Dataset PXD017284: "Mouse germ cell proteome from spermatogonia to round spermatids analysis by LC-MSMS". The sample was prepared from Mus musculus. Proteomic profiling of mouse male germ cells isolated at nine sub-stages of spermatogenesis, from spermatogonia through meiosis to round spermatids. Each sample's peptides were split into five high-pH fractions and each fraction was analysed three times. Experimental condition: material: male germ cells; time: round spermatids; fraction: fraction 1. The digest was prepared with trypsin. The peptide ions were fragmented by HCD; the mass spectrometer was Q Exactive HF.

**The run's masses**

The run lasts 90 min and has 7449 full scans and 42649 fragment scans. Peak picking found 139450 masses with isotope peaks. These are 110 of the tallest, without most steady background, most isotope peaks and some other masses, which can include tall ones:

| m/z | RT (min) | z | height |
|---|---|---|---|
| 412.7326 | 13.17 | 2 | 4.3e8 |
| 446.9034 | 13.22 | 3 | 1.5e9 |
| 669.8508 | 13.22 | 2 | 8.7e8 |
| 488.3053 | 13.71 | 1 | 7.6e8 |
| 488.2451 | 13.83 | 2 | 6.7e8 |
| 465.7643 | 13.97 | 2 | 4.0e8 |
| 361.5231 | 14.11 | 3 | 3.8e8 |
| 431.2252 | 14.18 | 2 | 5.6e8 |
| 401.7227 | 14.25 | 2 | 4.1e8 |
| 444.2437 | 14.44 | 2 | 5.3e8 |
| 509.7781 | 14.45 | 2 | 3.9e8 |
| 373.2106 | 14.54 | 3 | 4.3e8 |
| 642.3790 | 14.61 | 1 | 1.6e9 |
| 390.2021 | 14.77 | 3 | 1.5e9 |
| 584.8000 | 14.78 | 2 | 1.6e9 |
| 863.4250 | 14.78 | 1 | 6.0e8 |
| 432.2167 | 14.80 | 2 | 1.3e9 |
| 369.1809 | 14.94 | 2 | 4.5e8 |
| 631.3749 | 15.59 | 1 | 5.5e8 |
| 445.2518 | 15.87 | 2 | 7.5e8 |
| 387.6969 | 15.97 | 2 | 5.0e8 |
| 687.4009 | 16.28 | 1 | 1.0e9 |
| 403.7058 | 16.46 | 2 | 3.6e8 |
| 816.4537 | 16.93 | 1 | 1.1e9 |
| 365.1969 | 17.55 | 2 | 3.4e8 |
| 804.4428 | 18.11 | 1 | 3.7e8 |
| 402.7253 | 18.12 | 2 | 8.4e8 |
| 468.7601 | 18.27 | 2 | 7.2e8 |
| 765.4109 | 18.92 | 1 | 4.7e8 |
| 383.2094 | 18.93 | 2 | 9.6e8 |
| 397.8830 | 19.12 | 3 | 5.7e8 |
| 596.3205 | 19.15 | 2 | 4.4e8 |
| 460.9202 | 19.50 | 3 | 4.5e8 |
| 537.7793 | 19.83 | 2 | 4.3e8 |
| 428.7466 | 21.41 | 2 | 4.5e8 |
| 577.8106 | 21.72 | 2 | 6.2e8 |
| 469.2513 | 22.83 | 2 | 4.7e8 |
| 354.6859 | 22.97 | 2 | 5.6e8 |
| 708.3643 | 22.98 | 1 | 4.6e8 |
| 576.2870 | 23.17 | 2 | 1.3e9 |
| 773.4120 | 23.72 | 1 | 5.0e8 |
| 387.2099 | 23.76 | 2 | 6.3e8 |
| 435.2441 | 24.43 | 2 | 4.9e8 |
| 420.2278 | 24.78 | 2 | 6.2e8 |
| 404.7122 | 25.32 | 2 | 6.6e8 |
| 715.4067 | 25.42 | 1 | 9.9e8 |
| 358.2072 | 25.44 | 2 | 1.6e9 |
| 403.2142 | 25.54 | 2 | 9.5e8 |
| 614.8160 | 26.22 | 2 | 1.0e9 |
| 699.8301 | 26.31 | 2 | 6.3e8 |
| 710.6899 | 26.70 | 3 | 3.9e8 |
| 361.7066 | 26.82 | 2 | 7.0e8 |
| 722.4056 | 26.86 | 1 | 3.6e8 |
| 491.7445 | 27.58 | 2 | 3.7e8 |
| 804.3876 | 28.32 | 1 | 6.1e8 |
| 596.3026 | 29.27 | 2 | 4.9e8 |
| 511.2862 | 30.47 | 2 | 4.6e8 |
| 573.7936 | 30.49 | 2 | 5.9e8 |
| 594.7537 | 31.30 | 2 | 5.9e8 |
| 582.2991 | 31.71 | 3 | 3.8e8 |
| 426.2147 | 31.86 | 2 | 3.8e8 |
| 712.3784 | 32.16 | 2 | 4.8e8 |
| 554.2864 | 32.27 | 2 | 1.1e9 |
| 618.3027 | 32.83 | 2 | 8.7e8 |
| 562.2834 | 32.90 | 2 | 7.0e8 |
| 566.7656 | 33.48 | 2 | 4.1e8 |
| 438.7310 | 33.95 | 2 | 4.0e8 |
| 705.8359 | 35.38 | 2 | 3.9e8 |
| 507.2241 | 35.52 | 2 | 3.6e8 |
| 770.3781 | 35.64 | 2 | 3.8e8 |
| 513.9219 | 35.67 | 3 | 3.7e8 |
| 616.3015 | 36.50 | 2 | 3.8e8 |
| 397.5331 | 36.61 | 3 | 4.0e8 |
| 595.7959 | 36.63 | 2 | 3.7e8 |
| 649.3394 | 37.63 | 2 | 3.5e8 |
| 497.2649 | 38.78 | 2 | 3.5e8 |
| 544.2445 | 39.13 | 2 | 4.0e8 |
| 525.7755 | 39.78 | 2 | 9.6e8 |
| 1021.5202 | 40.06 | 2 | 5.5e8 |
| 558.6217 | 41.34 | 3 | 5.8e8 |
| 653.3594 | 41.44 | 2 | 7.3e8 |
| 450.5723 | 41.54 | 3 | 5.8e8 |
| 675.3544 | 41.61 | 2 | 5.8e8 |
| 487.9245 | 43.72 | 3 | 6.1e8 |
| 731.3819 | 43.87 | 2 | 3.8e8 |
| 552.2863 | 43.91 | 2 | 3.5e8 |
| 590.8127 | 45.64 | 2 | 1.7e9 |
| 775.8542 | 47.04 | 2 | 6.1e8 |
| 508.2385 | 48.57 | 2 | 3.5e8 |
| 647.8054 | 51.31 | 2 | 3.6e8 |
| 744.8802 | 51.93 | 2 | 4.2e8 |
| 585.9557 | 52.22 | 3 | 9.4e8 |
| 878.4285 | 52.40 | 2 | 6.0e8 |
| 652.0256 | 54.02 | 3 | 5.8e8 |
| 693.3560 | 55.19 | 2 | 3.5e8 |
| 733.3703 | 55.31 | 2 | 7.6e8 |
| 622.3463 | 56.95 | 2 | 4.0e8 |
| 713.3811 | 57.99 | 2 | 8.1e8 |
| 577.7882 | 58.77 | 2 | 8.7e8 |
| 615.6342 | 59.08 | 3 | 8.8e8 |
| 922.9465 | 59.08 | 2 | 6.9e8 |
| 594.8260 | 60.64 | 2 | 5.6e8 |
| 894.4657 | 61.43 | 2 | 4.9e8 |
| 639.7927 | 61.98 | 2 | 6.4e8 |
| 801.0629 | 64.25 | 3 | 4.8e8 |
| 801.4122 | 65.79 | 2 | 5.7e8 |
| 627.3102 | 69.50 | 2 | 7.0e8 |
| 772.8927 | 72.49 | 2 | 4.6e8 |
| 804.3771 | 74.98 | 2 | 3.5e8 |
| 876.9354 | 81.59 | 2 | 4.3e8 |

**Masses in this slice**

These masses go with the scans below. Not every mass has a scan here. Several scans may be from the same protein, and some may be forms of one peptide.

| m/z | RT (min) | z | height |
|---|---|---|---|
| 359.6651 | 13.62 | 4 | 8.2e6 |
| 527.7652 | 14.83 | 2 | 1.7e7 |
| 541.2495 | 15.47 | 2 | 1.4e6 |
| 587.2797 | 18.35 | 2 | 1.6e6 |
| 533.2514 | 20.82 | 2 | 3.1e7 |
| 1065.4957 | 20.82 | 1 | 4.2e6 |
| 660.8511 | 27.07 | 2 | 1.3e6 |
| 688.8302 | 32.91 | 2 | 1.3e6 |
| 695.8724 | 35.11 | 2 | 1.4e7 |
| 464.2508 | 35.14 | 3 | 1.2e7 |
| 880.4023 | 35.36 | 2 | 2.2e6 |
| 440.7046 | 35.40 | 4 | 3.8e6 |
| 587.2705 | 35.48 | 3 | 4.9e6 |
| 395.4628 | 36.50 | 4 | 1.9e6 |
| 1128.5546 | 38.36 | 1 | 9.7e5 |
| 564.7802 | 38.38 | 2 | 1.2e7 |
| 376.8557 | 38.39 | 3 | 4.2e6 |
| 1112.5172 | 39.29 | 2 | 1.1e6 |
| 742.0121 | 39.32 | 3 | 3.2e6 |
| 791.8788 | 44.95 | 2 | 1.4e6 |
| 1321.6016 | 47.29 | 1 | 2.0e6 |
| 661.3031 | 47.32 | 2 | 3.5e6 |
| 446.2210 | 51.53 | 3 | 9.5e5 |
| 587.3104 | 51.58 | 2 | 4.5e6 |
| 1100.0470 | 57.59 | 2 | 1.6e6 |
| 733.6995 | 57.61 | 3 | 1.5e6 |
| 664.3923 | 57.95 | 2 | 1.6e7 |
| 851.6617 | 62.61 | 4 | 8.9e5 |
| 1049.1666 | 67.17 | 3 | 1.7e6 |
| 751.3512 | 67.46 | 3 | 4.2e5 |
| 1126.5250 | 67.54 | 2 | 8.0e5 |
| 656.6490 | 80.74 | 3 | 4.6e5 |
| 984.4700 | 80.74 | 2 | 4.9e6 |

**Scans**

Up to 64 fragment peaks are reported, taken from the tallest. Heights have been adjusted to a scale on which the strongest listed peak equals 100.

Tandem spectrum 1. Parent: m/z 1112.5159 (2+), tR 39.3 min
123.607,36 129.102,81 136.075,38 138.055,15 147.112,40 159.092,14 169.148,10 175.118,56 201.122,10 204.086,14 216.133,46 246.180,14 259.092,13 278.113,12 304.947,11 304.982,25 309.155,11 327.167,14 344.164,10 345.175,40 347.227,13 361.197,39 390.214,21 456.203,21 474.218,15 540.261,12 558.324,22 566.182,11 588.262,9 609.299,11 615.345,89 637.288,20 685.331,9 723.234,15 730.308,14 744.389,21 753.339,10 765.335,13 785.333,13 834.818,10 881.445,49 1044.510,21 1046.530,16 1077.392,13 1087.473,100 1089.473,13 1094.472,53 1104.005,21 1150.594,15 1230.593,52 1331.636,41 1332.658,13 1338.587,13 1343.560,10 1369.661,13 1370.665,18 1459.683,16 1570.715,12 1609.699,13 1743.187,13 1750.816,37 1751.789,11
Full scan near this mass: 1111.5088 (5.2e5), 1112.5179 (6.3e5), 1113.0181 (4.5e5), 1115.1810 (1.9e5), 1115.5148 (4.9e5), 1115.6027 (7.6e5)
Peak annotations: [(147.112, "y1 +K"), (347.227, "y3 +SL"), (558.324, "y5 +PN"), (615.345, "y6 +G"), (744.389, "y7 +E"), (881.445, "y8 +H"), (1044.510, "y9 +Y"), (1230.593, "y10 +W"), (1331.636, "y11 +T"), (1459.683, "y12 +Q"), (1750.816, "y14 +YQ"), (216.133, "b2 +SK"), (345.175, "b3 +E"), (474.218, "b4 +E"), (637.288, "b5 +Y"), (765.335, "b6 +Q"), (1609.699, "b12"), (129.102, "y1-H2O"), (1570.715, "y13-NH3"), (327.167, "b3-H2O"), (456.203, "b4-H2O"), (1104.005, "precursor-NH3²⁺"), (201.122, "int SL"), (259.092, "int EE"), (136.075, "Y immonium"), (159.092, "W immonium")]
Best hit: SKEEYQQTWYHEGPNSLK
Assignment confidence: 0.99

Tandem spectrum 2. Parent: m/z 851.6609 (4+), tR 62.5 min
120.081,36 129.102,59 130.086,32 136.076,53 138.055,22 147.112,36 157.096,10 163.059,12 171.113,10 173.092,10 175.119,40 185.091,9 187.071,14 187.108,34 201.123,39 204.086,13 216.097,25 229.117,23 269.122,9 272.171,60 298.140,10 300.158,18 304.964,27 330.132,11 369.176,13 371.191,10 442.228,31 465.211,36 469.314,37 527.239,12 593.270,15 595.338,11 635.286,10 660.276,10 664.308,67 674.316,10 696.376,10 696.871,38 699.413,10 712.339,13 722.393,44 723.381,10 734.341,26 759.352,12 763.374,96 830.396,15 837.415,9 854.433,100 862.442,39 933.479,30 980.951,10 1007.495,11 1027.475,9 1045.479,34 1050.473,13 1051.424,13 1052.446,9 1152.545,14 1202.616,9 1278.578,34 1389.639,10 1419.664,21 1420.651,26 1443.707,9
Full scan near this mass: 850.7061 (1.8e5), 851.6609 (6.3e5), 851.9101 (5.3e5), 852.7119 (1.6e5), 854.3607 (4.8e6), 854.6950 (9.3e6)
Peak annotations: [(147.112, "y1 +K"), (465.211, "y4 +C[Carbamidomethyl]AS"), (593.270, "y5 +Q"), (664.308, "y6 +A"), (763.374, "y7 +V"), (862.442, "y8 +V"), (933.479, "y9 +A"), (1419.664, "y14"), (1007.495, "y20²⁺"), (660.276, "b6"), (759.352, "b7 +V"), (830.396, "b8 +A"), (1045.479, "b10 +SQ"), (1389.639, "b14"), (129.102, "y1-H2O"), (130.086, "y1-NH3"), (527.239, "b5-H2O"), (1027.475, "b10-H2O"), (369.176, "int PSPS")]
Best hit: EKTDADVASQVSSAPSPSLLGEDGQAVVAQC[Carbamidomethyl]ASK selected as M+1
Assignment confidence: 0.90

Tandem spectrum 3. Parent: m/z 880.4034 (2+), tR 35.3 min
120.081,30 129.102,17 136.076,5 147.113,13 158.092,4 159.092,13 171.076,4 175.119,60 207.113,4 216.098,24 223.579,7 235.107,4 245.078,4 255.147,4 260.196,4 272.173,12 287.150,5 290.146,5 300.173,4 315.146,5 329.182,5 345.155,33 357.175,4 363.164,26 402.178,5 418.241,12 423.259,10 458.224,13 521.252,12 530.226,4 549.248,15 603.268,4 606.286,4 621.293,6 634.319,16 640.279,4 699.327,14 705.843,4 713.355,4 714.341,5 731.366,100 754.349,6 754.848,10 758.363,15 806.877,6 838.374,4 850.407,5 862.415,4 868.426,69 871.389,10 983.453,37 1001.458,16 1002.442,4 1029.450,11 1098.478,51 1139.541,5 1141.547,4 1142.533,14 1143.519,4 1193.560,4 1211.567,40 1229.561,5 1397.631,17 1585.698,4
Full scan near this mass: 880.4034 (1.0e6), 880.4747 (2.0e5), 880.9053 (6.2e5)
Peak annotations: [(175.119, "y1 +R"), (290.146, "y2 +D"), (418.241, "y3 +K"), (634.319, "y5 +SE"), (731.366, "y6 +P"), (868.426, "y7 +H"), (983.453, "y8 +D"), (1098.478, "y9 +D"), (1211.567, "y10 +L"), (606.286, "y10²⁺"), (1397.631, "y11 +W"), (699.327, "y11²⁺"), (806.877, "y13²⁺ +SQ"), (235.107, "b2 +FS"), (363.164, "b3 +Q"), (549.248, "b4 +W"), (1029.450, "b8"), (1585.698, "b13"), (158.092, "y1-NH3"), (713.355, "y6-H2O"), (714.341, "y6-NH3"), (850.407, "y7-H2O"), (1193.560, "y10-H2O"), (754.349, "y12-H2O²⁺"), (754.848, "y12-NH3²⁺"), (345.155, "b3-H2O"), (207.113, "a2"), (521.252, "a4"), (871.389, "precursor-H2O²⁺"), (216.098, "int SQ"), (272.173, "int WL-CO"), (287.150, "int QW-CO"), (300.173, "int WL"), (315.146, "int QW"), (402.178, "int SQW"), (530.226, "int WLDD"), (120.081, "F immonium"), (159.092, "W immonium")]
Best hit: FSQWLDDHPSEKDR
Assignment confidence: 0.99

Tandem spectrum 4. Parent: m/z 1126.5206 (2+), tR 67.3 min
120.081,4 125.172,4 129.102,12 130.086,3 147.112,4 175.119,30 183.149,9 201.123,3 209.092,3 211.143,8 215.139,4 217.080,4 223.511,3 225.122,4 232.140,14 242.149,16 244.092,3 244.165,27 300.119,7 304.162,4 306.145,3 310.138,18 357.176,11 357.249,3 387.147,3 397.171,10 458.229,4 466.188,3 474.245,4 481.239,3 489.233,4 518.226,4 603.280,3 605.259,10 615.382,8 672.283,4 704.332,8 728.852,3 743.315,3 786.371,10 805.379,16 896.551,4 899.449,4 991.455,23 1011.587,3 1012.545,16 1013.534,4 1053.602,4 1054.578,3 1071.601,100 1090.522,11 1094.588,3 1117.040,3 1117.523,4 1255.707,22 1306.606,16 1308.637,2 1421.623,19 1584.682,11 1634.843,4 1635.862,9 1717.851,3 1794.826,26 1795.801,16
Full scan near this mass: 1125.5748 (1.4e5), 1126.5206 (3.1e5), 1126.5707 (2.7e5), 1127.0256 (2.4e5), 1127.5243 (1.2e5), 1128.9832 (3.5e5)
Peak annotations: [(175.119, "y1 +R"), (232.140, "y2 +G"), (474.245, "y5 +GQG"), (603.280, "y6 +E"), (704.332, "y7 +T"), (805.379, "y8 +T"), (991.455, "y9 +W"), (1090.522, "y10 +V"), (1306.606, "y12 +SE"), (1421.623, "y13 +D"), (1584.682, "y14 +Y"), (1794.826, "y16 +PL"), (242.149, "b2 +LQ"), (357.176, "b3 +D"), (458.229, "b4 +T"), (225.122, "b2-NH3"), (1117.523, "precursor-H2O²⁺"), (489.233, "int PLYD"), (518.226, "int WTTE")]
Best hit: LQDTPLYDSEVWTTEGQGGR
Assignment confidence: 0.99

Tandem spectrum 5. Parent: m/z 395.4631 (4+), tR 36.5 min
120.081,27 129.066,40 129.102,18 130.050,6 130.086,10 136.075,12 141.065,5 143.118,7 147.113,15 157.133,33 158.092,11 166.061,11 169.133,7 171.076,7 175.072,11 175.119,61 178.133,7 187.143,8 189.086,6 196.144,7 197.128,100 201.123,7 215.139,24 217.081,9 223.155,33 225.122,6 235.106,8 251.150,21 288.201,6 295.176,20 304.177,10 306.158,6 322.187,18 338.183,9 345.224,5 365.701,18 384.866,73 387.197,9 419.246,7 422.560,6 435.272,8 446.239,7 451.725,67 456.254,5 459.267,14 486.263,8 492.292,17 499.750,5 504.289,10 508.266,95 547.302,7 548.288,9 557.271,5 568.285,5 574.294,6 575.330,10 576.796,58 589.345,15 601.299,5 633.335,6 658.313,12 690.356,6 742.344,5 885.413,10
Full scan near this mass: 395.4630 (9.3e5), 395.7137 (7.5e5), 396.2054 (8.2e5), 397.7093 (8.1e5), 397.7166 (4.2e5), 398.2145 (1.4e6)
Peak annotations: [(175.119, "y1 +R"), (345.224, "y3 +AV"), (459.267, "y4 +N"), (574.294, "y5 +D"), (365.701, "y6²⁺ +R"), (451.725, "y8²⁺ +GD"), (508.266, "y9²⁺ +I"), (576.796, "y10²⁺ +H"), (384.866, "y10³⁺"), (633.335, "y11²⁺ +I"), (422.560, "y11³⁺"), (446.239, "y12³⁺ +A"), (158.092, "y1-NH3"), (557.271, "y5-NH3"), (885.413, "y8-NH3"), (499.750, "y9-NH3²⁺"), (568.285, "y10-NH3²⁺"), (225.122, "b2-H2O"), (215.139, "a2"), (223.155, "int IH-CO"), (251.150, "int IH"), (322.187, "int AIH"), (435.272, "int IAIH")]
Best hit: EIAIHIGDRDNAVR
Assignment confidence: 0.99

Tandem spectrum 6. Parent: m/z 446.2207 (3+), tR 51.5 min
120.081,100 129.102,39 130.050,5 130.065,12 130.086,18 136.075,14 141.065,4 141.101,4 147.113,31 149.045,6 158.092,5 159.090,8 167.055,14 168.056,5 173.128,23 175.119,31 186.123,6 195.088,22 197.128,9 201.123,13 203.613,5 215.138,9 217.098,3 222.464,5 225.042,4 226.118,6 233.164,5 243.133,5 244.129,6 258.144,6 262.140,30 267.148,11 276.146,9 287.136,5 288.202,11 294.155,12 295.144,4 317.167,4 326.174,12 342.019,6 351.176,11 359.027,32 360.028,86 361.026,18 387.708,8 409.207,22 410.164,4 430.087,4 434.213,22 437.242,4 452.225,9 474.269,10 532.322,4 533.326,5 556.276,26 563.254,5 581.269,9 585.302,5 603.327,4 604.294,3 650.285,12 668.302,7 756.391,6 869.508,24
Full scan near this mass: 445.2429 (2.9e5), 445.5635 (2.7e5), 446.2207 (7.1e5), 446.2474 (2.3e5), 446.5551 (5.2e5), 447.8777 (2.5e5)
Peak annotations: [(147.113, "y1 +K"), (262.140, "y2 +D"), (409.207, "y3 +F"), (556.276, "y4 +F"), (756.391, "y6 +SL"), (195.088, "b2 +HG"), (294.155, "b3 +V"), (351.176, "b4 +G"), (452.225, "b5 +T"), (581.269, "b6 +E"), (668.302, "b7 +S"), (129.102, "y1-H2O"), (130.086, "y1-NH3"), (244.129, "y2-H2O"), (326.174, "y5-H2O²⁺"), (276.146, "b3-H2O"), (434.213, "b5-H2O"), (563.254, "b6-H2O"), (650.285, "b7-H2O"), (173.128, "int SL-CO"), (201.123, "int SL"), (258.144, "int VGT"), (267.148, "int FF-CO"), (295.144, "int FF"), (120.081, "F immonium")]
Best hit: HGVGTESLFFDK
Assignment confidence: 0.99

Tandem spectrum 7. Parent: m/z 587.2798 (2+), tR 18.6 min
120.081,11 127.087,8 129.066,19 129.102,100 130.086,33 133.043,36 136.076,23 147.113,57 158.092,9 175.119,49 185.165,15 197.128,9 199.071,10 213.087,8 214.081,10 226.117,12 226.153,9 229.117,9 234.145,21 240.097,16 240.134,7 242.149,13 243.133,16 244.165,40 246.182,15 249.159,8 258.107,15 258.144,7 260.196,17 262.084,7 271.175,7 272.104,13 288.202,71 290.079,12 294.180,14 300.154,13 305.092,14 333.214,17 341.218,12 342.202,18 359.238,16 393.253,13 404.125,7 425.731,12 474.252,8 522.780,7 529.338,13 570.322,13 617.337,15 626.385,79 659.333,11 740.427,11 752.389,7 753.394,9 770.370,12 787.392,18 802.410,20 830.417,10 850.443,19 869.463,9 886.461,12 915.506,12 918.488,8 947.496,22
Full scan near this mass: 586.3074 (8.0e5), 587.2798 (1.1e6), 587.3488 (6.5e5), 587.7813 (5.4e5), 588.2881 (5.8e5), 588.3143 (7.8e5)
Peak annotations: [(147.113, "y1 +K"), (234.145, "y2 +S"), (333.214, "y3 +V"), (529.338, "y5 +PV"), (626.385, "y6 +P"), (740.427, "y7 +N"), (869.463, "y8 +E"), (305.092, "b3 +SGC[Carbamidomethyl]"), (129.102, "y1-H2O"), (130.086, "y1-NH3"), (294.180, "int PPV"), (404.125, "int C[Carbamidomethyl]EN"), (133.043, "C(cam) immonium")]
Best hit: SGC[Carbamidomethyl]ENPPVVSK
Assignment confidence: 0.99

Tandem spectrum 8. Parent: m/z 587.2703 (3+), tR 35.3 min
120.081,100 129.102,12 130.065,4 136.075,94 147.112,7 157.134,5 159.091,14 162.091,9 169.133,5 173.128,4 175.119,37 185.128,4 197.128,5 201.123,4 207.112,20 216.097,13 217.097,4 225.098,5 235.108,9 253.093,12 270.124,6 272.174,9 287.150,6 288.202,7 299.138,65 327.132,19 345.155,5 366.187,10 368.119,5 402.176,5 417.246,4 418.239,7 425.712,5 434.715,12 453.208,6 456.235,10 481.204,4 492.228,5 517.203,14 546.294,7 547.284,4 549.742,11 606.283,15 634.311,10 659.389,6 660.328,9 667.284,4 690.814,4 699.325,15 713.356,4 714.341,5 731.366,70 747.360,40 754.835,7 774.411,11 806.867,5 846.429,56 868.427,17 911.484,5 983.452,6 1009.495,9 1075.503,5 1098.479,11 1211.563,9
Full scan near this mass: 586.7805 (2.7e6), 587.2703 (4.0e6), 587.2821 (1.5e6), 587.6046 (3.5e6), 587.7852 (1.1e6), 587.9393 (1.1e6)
The same neutral mass as scan 3, at another charge and at about the same time. The peaks in common include scan 3's y6, y7, y8, y9, y10, y10²⁺, y11²⁺ and y13²⁺.
Peak annotations: [(175.119, "y1 +R"), (418.239, "y3 +KD"), (547.284, "y4 +E"), (634.311, "y5 +S"), (731.366, "y6 +P"), (366.187, "y6²⁺"), (868.427, "y7 +H"), (434.715, "y7²⁺"), (983.452, "y8 +D"), (492.228, "y8²⁺"), (1098.479, "y9 +D"), (549.742, "y9²⁺"), (1211.563, "y10 +L"), (606.283, "y10²⁺"), (699.325, "y11²⁺ +W"), (806.867, "y13²⁺ +SQ"), (235.108, "b2 +FS"), (713.356, "y6-H2O"), (714.341, "y6-NH3"), (425.712, "y7-H2O²⁺"), (690.814, "y11-NH3²⁺"), (754.835, "y12-NH3²⁺"), (217.097, "b2-H2O"), (345.155, "b3-H2O"), (207.112, "a2"), (216.097, "int SQ"), (225.098, "int DH-CO"), (253.093, "int DH"), (368.119, "int DDH"), (402.176, "int SQW"), (481.204, "int LDDH"), (120.081, "F immonium"), (159.091, "W immonium")]
Best hit: FSQWLDDHPSEKDR
Assignment confidence: 0.99

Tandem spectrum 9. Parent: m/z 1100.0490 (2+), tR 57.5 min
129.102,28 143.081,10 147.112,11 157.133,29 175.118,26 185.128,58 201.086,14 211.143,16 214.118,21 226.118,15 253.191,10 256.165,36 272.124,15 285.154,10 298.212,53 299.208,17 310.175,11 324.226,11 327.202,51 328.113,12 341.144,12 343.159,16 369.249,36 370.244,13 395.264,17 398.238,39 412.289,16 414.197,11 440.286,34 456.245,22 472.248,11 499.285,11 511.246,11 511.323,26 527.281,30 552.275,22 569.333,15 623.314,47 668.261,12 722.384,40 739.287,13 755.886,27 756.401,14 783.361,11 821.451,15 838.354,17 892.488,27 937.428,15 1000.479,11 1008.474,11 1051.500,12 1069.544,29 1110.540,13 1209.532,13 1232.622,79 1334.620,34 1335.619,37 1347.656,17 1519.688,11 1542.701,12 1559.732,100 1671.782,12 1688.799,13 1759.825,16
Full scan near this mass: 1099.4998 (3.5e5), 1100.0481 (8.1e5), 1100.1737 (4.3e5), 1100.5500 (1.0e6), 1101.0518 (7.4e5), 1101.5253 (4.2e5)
Peak annotations: [(147.112, "y1 +K"), (310.175, "y2 +Y"), (552.275, "y4 +NQ"), (623.314, "y5 +A"), (722.384, "y6 +V"), (821.451, "y7 +V"), (892.488, "y8 +A"), (1232.622, "y11 +PQD"), (1347.656, "y12 +D"), (1559.732, "y14 +PD"), (1759.825, "y16 +AE"), (185.128, "b2 +AL"), (298.212, "b3 +L"), (369.249, "b4 +A"), (440.286, "b5 +A"), (511.323, "b6 +A"), (129.102, "y1-H2O"), (1542.701, "y14-NH3"), (157.133, "a2"), (412.289, "a5"), (143.081, "int AA"), (201.086, "int AE"), (214.118, "int AAA"), (226.118, "int PQ"), (256.165, "int LAA"), (272.124, "int AAE"), (285.154, "int VAN"), (327.202, "int LAAA"), (328.113, "int PDD"), (341.144, "int DPQ"), (343.159, "int AAAE"), (414.197, "int QDAV")]
Best hit: ALLAAAEPDDPQDAVVANQYK
Assignment confidence: 0.99

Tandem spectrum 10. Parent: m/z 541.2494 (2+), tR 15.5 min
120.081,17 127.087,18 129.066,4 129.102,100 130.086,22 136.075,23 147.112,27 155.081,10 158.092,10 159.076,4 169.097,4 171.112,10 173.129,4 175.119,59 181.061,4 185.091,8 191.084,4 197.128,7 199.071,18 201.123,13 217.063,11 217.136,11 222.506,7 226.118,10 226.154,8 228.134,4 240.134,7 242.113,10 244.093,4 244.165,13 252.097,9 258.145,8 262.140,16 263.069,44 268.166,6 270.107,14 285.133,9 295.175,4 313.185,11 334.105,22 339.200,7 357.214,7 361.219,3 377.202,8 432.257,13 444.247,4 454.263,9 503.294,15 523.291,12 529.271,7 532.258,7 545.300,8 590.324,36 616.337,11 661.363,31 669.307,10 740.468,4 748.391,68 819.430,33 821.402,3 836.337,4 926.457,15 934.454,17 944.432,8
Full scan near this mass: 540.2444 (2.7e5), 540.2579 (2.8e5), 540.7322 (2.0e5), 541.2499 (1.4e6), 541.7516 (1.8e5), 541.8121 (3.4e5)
Peak annotations: [(175.119, "y1 +R"), (361.219, "y3 +SV"), (432.257, "y4 +A"), (503.294, "y5 +A"), (590.324, "y6 +S"), (661.363, "y7 +A"), (748.391, "y8 +S"), (819.430, "y9 +A"), (934.454, "y10 +D"), (263.069, "b2 +M[Oxidation]D"), (334.105, "b3 +A"), (158.092, "y1-NH3"), (199.071, "b2-CH4SO"), (270.107, "b3-CH4SO"), (240.134, "int ASV-H2O"), (258.145, "int ASV")]
Best hit: M[Oxidation]DASASAASVR
Assignment confidence: 0.99

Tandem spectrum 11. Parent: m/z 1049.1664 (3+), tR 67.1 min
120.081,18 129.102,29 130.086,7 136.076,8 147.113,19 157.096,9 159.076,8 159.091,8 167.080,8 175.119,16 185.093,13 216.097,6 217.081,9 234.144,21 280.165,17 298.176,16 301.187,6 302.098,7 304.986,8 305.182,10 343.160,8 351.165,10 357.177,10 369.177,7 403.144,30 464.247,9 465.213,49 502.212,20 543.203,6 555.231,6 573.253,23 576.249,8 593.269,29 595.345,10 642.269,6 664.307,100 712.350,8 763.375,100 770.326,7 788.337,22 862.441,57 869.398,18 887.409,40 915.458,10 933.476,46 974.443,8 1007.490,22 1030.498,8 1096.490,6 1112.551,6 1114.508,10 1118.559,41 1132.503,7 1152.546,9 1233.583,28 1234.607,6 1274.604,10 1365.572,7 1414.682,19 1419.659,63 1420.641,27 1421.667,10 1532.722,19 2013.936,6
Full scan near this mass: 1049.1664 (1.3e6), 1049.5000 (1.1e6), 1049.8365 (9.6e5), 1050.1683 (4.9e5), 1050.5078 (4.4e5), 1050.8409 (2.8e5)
Peak annotations: [(147.113, "y1 +K"), (234.144, "y2 +S"), (305.182, "y3 +A"), (465.213, "y4 +C[Carbamidomethyl]"), (593.269, "y5 +Q"), (664.307, "y6 +A"), (763.375, "y7 +V"), (862.441, "y8 +V"), (933.476, "y9 +A"), (1118.559, "y11 +GQ"), (1233.583, "y12 +D"), (1419.659, "y14 +GE"), (1532.722, "y15 +L"), (915.458, "y18²⁺ +PSL"), (1007.490, "y20²⁺ +PS"), (217.081, "b2 +TD"), (403.144, "b4 +AD"), (502.212, "b5 +V"), (573.253, "b6 +A"), (788.337, "b8 +SQ"), (887.409, "b9 +V"), (974.443, "b10 +S"), (1132.503, "b12 +SA"), (129.102, "y1-H2O"), (130.086, "y1-NH3"), (576.249, "y5-NH3"), (1234.607, "y25-H2O²⁺"), (555.231, "b6-H2O"), (642.269, "b7-H2O"), (770.326, "b8-H2O"), (869.398, "b9-H2O"), (1114.508, "b12-H2O"), (157.096, "int PS-CO"), (159.076, "int AS"), (167.080, "int PS-H2O"), (185.093, "int PS"), (216.097, "int SQ"), (280.165, "int PSL-H2O"), (298.176, "int PSL"), (302.098, "int DAD"), (343.160, "int SSAP"), (357.177, "int ADVA"), (369.177, "int PSPS"), (595.345, "int PSPSLL")]
Best hit: TDADVASQVSSAPSPSLLGEDGQAVVAQC[Carbamidomethyl]ASK
Assignment confidence: 0.99

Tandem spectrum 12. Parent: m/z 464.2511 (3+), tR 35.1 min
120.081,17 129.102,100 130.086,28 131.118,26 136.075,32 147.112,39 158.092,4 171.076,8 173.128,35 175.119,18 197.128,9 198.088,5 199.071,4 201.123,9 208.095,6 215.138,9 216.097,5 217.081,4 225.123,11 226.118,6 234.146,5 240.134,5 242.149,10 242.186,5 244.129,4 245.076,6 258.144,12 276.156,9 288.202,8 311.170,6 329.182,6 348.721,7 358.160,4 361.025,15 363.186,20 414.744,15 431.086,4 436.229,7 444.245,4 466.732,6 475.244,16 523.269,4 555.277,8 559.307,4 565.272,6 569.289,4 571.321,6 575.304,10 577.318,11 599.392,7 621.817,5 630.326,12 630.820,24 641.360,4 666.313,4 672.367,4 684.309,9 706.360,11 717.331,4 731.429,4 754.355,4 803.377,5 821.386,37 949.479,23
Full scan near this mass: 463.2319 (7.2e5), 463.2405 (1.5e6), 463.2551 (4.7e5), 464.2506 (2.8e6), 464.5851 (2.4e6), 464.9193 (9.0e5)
Peak annotations: [(147.112, "y1 +K"), (276.156, "y2 +E"), (363.186, "y3 +S"), (577.318, "y5 +IT"), (706.360, "y6 +E"), (821.386, "y7 +D"), (949.479, "y8 +K"), (475.244, "y8²⁺"), (575.304, "y10²⁺ +SL"), (242.149, "b2 +IQ"), (329.182, "b3 +S"), (129.102, "y1-H2O"), (130.086, "y1-NH3"), (258.144, "y2-H2O"), (559.307, "y5-H2O"), (803.377, "y7-H2O"), (466.732, "y8-NH3²⁺"), (523.269, "y9-NH3²⁺"), (630.326, "y11-H2O²⁺"), (630.820, "y11-NH3²⁺"), (225.123, "b2-NH3"), (311.170, "b3-H2O"), (173.128, "int SL-CO"), (197.128, "int IT-H2O"), (198.088, "int QS-H2O"), (199.071, "int SE-H2O"), (201.123, "int SL"), (215.138, "int IT"), (216.097, "int QS"), (217.081, "int SE"), (242.186, "int LK"), (244.129, "int KD"), (245.076, "int DE"), (358.160, "int DEI"), (444.245, "int SLKD")]
Best hit: IQSLKDEITSEK
Assignment confidence: 0.99

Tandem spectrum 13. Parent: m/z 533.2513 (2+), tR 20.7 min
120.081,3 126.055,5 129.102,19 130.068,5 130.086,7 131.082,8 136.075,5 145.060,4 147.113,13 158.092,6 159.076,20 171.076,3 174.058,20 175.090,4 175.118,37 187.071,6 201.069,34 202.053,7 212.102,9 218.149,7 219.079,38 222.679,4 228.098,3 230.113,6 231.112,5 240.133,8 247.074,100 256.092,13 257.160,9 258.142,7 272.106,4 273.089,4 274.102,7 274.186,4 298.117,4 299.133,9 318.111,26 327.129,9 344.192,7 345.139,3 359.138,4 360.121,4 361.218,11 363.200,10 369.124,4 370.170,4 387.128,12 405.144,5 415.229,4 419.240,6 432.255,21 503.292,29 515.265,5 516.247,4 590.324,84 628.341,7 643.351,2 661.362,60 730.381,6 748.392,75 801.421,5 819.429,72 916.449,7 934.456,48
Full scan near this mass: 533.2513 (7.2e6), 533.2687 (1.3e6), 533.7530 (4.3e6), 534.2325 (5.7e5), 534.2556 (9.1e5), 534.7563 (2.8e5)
Compared with scan 10, the neutral mass is about 16.00 Da lighter. The peaks in common include that scan's y3, y4, y5, y6, y7, y8, y9 and y10. Moved by the same mass: that scan's b2 to 247.074, b3 to 318.111.
Peak annotations: [(175.118, "y1 +R"), (274.186, "y2 +V"), (361.218, "y3 +S"), (432.255, "y4 +A"), (503.292, "y5 +A"), (590.324, "y6 +S"), (661.362, "y7 +A"), (748.392, "y8 +S"), (819.429, "y9 +A"), (934.456, "y10 +D"), (247.074, "b2 +MD"), (318.111, "b3 +A"), (405.144, "b4 +S"), (158.092, "y1-NH3"), (257.160, "y2-NH3"), (344.192, "y3-NH3"), (415.229, "y4-NH3"), (643.351, "y7-H2O"), (730.381, "y8-H2O"), (801.421, "y9-H2O"), (916.449, "y10-H2O"), (387.128, "b4-H2O"), (219.079, "a2"), (131.082, "int AS-CO"), (159.076, "int AS"), (187.071, "int DA"), (212.102, "int ASA-H2O"), (230.113, "int ASA"), (240.133, "int ASV-H2O"), (256.092, "int DAS-H2O"), (258.142, "int ASV"), (274.102, "int DAS"), (345.139, "int DASA")]
Best hit: MDASASAASVR
Assignment confidence: 0.99

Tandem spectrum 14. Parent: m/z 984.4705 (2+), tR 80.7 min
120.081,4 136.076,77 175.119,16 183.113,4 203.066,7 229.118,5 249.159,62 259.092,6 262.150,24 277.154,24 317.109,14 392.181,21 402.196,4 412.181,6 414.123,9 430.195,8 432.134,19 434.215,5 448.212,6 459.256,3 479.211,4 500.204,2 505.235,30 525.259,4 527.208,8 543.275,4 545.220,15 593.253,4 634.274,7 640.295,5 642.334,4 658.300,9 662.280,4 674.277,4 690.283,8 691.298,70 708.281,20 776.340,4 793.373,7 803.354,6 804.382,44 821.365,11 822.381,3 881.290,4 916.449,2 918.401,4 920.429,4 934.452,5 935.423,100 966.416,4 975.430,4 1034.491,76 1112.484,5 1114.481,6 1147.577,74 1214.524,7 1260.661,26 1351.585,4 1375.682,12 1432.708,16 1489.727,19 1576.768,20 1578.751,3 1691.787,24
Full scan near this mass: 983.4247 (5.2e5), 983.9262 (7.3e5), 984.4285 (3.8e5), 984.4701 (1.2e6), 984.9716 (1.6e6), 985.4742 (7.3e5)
Peak annotations: [(175.119, "y1 +R"), (262.150, "y2 +S"), (448.212, "y4 +GE"), (505.235, "y5 +G"), (634.274, "y6 +E"), (691.298, "y7 +G"), (804.382, "y8 +L"), (935.423, "y9 +M"), (1034.491, "y10 +V"), (1147.577, "y11 +L"), (1260.661, "y12 +I"), (1375.682, "y13 +D"), (1432.708, "y14 +G"), (1489.727, "y15 +G"), (1576.768, "y16 +S"), (1691.787, "y17 +D"), (277.154, "b2 +YL"), (392.181, "b3 +D"), (479.211, "b4 +S"), (593.253, "b6 +GG"), (708.281, "b7 +D"), (821.365, "b8 +I"), (934.452, "b9 +L"), (674.277, "y7-NH3"), (918.401, "y9-NH3"), (803.354, "b8-H2O"), (249.159, "a2"), (793.373, "a8"), (203.066, "int DS"), (229.118, "int LD"), (317.109, "int DSGG"), (136.076, "Y immonium")]
Best hit: YLDSGGDILVMLGEGGESR
Assignment confidence: 0.99

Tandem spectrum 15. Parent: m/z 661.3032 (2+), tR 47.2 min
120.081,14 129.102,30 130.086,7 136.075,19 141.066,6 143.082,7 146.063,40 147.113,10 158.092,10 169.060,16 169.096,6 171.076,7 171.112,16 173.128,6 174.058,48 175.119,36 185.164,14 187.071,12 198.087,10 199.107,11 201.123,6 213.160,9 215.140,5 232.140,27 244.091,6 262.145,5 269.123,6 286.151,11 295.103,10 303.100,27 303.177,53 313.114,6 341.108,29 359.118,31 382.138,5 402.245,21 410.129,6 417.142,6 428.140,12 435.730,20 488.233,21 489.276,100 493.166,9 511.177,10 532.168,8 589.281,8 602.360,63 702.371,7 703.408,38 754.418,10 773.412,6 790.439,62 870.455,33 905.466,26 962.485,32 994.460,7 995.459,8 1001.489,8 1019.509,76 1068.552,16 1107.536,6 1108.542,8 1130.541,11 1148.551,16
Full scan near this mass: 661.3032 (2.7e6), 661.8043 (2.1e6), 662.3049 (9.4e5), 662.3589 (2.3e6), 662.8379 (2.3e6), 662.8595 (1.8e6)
Peak annotations: [(175.119, "y1 +R"), (232.140, "y2 +G"), (303.177, "y3 +A"), (402.245, "y4 +V"), (489.276, "y5 +S"), (602.360, "y6 +I"), (703.408, "y7 +T"), (790.439, "y8 +S"), (905.466, "y9 +D"), (962.485, "y10 +G"), (1019.509, "y11 +G"), (1148.551, "y12 +E"), (174.058, "b1 +[Acetyl]-M"), (303.100, "b2 +E"), (417.142, "b4 +GG"), (532.168, "b5 +D"), (158.092, "y1-NH3"), (286.151, "y3-NH3"), (773.412, "y8-NH3"), (1001.489, "y11-H2O"), (1130.541, "y12-H2O"), (146.063, "a1"), (169.060, "int EG-H2O"), (171.112, "int VA"), (173.128, "int IS-CO"), (187.071, "int EG"), (201.123, "int IS"), (215.140, "int TI"), (244.091, "int EGG"), (359.118, "int EGGD")]
Best hit: [Acetyl]-MEGGDSTISVAGR
Assignment confidence: 0.99

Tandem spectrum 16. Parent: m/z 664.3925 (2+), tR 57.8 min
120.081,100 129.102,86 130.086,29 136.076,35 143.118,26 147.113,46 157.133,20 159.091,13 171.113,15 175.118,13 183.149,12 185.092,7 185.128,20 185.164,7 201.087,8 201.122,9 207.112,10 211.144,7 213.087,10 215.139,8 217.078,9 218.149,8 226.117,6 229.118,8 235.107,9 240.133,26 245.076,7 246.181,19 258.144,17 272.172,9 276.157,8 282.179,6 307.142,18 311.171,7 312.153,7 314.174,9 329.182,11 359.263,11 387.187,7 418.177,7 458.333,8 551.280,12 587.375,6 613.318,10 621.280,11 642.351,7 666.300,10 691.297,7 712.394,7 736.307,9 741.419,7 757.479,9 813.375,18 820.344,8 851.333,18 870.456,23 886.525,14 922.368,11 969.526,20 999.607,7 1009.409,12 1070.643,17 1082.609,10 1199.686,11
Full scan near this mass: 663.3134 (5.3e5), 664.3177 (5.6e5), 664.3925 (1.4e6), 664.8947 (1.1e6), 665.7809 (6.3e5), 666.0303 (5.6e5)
Peak annotations: [(147.113, "y1 +K"), (246.181, "y2 +V"), (359.263, "y3 +L"), (458.333, "y4 +V"), (587.375, "y5 +E"), (757.479, "y7 +AV"), (886.525, "y8 +E"), (999.607, "y9 +L"), (1070.643, "y10 +A"), (1199.686, "y11 +E"), (258.144, "b2 +KE"), (329.182, "b3 +A"), (642.351, "b6 +LEA"), (741.419, "b7 +V"), (870.456, "b8 +E"), (969.526, "b9 +V"), (1082.609, "b10 +L"), (129.102, "y1-H2O"), (130.086, "y1-NH3"), (240.133, "b2-H2O"), (311.171, "b3-H2O"), (312.153, "b3-NH3")]
Best hit: KEALEAVEVLVK
Assignment confidence: 0.99

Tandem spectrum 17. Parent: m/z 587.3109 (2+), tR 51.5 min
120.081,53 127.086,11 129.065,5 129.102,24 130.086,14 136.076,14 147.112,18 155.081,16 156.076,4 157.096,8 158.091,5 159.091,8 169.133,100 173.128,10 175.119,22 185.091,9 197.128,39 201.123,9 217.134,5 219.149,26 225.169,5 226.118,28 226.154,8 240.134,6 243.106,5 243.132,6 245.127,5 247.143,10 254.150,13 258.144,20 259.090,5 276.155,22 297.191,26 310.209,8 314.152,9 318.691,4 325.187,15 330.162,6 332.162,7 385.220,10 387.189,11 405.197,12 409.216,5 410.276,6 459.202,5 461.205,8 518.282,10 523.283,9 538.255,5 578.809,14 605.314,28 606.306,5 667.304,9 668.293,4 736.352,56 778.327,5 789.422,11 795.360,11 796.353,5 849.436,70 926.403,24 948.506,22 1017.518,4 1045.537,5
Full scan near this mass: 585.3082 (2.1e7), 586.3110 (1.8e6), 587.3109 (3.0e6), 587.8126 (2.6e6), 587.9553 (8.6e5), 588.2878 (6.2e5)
Peak annotations: [(147.112, "y1 +K"), (276.155, "y2 +E"), (405.197, "y3 +E"), (518.282, "y4 +L"), (605.314, "y5 +S"), (736.352, "y6 +M"), (849.436, "y7 +I"), (948.506, "y8 +V"), (523.283, "y9²⁺ +P"), (129.065, "b2 +AG"), (226.118, "b3 +P"), (325.187, "b4 +V"), (129.102, "y1-H2O"), (130.086, "y1-NH3"), (258.144, "y2-H2O"), (387.189, "y3-H2O"), (297.191, "a4"), (254.150, "int GPV"), (310.209, "int PVI"), (314.152, "int IMS-H2O"), (330.162, "int SLE"), (332.162, "int IMS"), (461.205, "int MSLE")]
Best hit: AGPVIMSLEEK
Assignment confidence: 0.99

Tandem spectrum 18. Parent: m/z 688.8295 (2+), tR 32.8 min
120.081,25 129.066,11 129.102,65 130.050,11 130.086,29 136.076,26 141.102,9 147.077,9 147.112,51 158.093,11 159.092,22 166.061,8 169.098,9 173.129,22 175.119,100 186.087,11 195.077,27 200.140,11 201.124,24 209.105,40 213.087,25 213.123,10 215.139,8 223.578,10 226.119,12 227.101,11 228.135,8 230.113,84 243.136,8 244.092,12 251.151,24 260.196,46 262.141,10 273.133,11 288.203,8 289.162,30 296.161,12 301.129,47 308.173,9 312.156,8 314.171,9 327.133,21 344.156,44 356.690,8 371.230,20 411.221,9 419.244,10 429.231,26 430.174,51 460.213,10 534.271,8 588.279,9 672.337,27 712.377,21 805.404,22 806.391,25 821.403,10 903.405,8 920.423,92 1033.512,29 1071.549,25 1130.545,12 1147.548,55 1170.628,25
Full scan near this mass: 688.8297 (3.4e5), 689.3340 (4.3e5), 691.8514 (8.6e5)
Peak annotations: [(175.119, "y1 +R"), (288.203, "y2 +L"), (419.244, "y3 +M"), (534.271, "y4 +N[Deamidated]"), (806.391, "y7 +SNA"), (920.423, "y8 +N"), (1033.512, "y9 +I"), (1147.548, "y10 +N"), (230.113, "b2 +TQ"), (344.156, "b3 +N"), (158.093, "y1-NH3"), (588.279, "y5-NH3"), (903.405, "y8-NH3"), (213.087, "b2-NH3"), (327.133, "b3-NH3")]
Best hit: TQNINSNAN[Deamidated]MLR
Assignment confidence: 0.95

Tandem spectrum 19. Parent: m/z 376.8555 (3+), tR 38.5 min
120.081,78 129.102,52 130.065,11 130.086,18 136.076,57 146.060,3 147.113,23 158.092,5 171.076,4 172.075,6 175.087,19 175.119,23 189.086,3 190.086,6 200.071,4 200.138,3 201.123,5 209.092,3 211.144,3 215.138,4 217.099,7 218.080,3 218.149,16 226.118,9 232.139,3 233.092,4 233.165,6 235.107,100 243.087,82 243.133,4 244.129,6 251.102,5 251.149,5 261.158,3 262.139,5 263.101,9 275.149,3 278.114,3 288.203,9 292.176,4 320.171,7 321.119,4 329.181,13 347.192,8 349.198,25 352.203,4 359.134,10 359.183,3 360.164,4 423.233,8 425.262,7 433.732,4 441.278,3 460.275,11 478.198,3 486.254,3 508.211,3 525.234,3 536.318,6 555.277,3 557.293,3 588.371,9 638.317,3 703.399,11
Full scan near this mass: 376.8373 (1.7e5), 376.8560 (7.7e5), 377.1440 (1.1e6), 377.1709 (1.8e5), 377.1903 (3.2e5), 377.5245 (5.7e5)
Peak annotations: [(147.113, "y1 +K"), (218.149, "y2 +A"), (347.192, "y3 +E"), (460.275, "y4 +I"), (588.371, "y5 +K"), (703.399, "y6 +D"), (352.203, "y6²⁺"), (433.732, "y7²⁺ +Y"), (263.101, "b2 +DF"), (129.102, "y1-H2O"), (130.086, "y1-NH3"), (200.138, "y2-H2O"), (201.123, "y2-NH3"), (329.181, "y3-H2O"), (235.107, "a2"), (215.138, "int IE-CO"), (243.133, "int IE"), (244.129, "int DK"), (486.254, "int DKIE"), (120.081, "F immonium"), (136.076, "Y immonium")]
Best hit: DFYDKIEAK
Assignment confidence: 0.99

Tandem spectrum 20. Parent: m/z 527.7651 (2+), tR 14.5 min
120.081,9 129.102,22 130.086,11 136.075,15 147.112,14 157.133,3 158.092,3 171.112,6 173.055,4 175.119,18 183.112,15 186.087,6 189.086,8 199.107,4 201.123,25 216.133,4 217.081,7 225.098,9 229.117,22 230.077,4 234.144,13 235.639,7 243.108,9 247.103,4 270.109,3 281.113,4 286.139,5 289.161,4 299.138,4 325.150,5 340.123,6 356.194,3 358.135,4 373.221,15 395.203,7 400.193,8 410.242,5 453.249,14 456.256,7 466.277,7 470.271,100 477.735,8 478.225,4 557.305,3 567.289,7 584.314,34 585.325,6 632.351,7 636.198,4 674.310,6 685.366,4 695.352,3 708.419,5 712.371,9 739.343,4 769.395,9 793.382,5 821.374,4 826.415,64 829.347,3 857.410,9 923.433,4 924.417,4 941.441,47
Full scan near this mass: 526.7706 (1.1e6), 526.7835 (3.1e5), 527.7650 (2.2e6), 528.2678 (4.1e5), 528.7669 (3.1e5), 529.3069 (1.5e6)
Peak annotations: [(175.119, "y1 +R"), (373.221, "y3 +PT"), (470.271, "y4 +P"), (584.314, "y5 +N"), (712.371, "y6 +Q"), (769.395, "y7 +G"), (826.415, "y8 +G"), (941.441, "y9 +D"), (229.117, "b2 +LD"), (286.139, "b3 +G"), (158.092, "y1-NH3"), (356.194, "y3-NH3"), (453.249, "y4-NH3"), (567.289, "y5-NH3"), (695.352, "y6-NH3"), (923.433, "y9-H2O"), (924.417, "y9-NH3"), (325.150, "b4-H2O"), (201.123, "a2"), (171.112, "int PT-CO"), (173.055, "int DG"), (186.087, "int GQ"), (199.107, "int PT"), (230.077, "int DGG"), (243.108, "int QN"), (358.135, "int DGGQ")]
Best hit: LDGGQNPPTR
Assignment confidence: 0.99

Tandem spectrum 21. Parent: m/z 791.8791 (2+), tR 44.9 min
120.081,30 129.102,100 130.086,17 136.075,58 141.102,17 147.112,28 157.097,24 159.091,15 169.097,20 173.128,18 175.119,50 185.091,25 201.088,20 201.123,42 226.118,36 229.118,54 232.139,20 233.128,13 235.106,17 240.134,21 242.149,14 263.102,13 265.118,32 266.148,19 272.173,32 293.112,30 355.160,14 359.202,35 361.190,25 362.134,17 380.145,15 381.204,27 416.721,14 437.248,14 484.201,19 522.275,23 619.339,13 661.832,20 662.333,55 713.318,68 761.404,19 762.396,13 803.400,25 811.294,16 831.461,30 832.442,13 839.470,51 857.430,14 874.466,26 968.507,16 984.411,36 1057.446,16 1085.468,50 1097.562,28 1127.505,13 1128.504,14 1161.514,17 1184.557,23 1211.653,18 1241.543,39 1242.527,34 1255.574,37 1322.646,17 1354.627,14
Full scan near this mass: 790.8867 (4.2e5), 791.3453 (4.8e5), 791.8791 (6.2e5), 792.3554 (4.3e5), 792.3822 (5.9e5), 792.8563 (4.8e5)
Peak annotations: [(175.119, "y1 +R"), (437.248, "y3 +YV"), (984.411, "y8"), (1085.468, "y9 +T"), (1255.574, "y11 +GL"), (1354.627, "y12 +V"), (229.118, "b2 +VE"), (484.201, "y8-NH3²⁺"), (1128.504, "b11-H2O"), (201.123, "a2"), (136.075, "Y immonium")]
Best hit: VEVGLTSC[Carbamidomethyl]QGDYVR
Assignment confidence: 0.90

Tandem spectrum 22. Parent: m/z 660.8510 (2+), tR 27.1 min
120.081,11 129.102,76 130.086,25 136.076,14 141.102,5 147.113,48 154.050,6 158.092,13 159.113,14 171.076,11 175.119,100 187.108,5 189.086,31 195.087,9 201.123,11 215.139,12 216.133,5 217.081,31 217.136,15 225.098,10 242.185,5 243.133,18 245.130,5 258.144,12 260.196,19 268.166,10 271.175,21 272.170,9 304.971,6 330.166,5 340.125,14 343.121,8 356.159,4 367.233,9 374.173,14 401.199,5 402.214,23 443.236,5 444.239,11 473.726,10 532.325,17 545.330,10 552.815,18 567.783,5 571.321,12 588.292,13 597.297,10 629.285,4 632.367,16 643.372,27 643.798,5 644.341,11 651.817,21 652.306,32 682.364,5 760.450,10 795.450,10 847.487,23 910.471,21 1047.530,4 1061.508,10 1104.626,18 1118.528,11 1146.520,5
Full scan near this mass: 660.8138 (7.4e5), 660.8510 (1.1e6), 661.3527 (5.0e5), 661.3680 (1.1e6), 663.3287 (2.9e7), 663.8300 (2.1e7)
Peak annotations: [(147.113, "y1 +K"), (260.196, "y2 +L"), (760.450, "y7"), (847.487, "y8 +S"), (1104.626, "y11 +SGL"), (552.815, "y11²⁺"), (217.081, "b2 +SE"), (1061.508, "b11"), (129.102, "y1-H2O"), (130.086, "y1-NH3"), (242.185, "y2-H2O"), (343.121, "b4-H2O"), (189.086, "a2"), (258.144, "int SGL")]
Best hit: SESGLSKGESVLK
Assignment confidence: 0.99

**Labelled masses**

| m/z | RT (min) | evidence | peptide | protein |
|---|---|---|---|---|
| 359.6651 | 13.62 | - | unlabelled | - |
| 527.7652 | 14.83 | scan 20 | LDGGQNPPTR | Pwwp3a |
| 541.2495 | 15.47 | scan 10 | M[Oxidation]DASASAASVR | Akr7a2 |
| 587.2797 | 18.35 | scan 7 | SGC[Carbamidomethyl]ENPPVVSK | Tox4 |
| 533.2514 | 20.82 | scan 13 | MDASASAASVR | Akr7a2 |
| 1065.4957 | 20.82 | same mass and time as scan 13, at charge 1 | MDASASAASVR | Akr7a2 |
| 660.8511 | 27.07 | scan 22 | SESGLSKGESVLK | Pwwp3a |
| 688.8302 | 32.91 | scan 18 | TQNINSNAN[Deamidated]MLR | Ckap5 |
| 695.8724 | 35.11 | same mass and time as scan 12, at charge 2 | IQSLKDEITSEK | Ift52 |
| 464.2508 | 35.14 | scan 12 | IQSLKDEITSEK | Ift52 |
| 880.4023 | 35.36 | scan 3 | FSQWLDDHPSEKDR | Cog5 |
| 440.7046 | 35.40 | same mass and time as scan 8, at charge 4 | FSQWLDDHPSEKDR | Cog5 |
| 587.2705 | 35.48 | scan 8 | FSQWLDDHPSEKDR | Cog5 |
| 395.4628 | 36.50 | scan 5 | EIAIHIGDRDNAVR | Ckap5 |
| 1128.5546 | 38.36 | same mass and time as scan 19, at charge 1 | DFYDKIEAK | Ckap5 |
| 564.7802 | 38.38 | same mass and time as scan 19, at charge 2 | DFYDKIEAK | Ckap5 |
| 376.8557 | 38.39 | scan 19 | DFYDKIEAK | Ckap5 |
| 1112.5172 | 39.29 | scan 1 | SKEEYQQTWYHEGPNSLK | Prpf4 |
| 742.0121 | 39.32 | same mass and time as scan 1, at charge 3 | SKEEYQQTWYHEGPNSLK | Prpf4 |
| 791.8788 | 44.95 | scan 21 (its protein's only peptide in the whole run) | VEVGLTSC[Carbamidomethyl]QGDYVR | Dhx16 (rests on one peptide) |
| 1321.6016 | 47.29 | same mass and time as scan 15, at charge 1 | [Acetyl]-MEGGDSTISVAGR | Cog5 |
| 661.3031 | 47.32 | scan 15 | [Acetyl]-MEGGDSTISVAGR | Cog5 |
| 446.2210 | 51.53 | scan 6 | HGVGTESLFFDK | Sin3a |
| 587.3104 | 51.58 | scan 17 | AGPVIMSLEEK | Pabpn1 |
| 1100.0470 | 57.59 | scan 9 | ALLAAAEPDDPQDAVVANQYK | Ube2k |
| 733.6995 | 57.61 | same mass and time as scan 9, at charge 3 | ALLAAAEPDDPQDAVVANQYK | Ube2k |
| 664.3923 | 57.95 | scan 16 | KEALEAVEVLVK | Ckap5 |
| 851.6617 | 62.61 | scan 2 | EKTDADVASQVSSAPSPSLLGEDGQAVVAQC[Carbamidomethyl]ASK selected as M+1 | Pwwp3a |
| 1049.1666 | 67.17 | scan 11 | TDADVASQVSSAPSPSLLGEDGQAVVAQC[Carbamidomethyl]ASK | Pwwp3a |
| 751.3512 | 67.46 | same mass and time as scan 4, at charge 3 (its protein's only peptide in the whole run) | LQDTPLYDSEVWTTEGQGGR | Pot1b (rests on one peptide) |
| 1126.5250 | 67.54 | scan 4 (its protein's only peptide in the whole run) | LQDTPLYDSEVWTTEGQGGR | Pot1b (rests on one peptide) |
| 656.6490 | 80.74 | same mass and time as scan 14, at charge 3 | YLDSGGDILVMLGEGGESR | Ift52 |
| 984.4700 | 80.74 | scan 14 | YLDSGGDILVMLGEGGESR | Ift52 |

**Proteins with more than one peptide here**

- Scans 2, 11, 20 and 22: 4 peptides of PWWP domain-containing DNA repair factor 3A (Pwwp3a, Q6DID5). These scans cover residues 121-154, 226-238 and 298-307 of its 682 residues.
- Scans 3, 8 and 15: 2 peptides of Conserved oligomeric Golgi complex subunit 5 (Cog5, Q8C0L8). These scans cover residues 1-13 and 774-787 of its 829 residues.
- Scans 5, 16, 18 and 19: 4 peptides of Cytoskeleton-associated protein 5 (Ckap5, A2AGT5). These scans cover residues 283-291, 297-308, 1370-1383 and 1442-1453 of its 2032 residues.
- Scans 12 and 14: 2 peptides of Intraflagellar transport protein 52 homolog (Ift52, Q62559). These scans cover residues 38-49 and 76-94 of its 426 residues.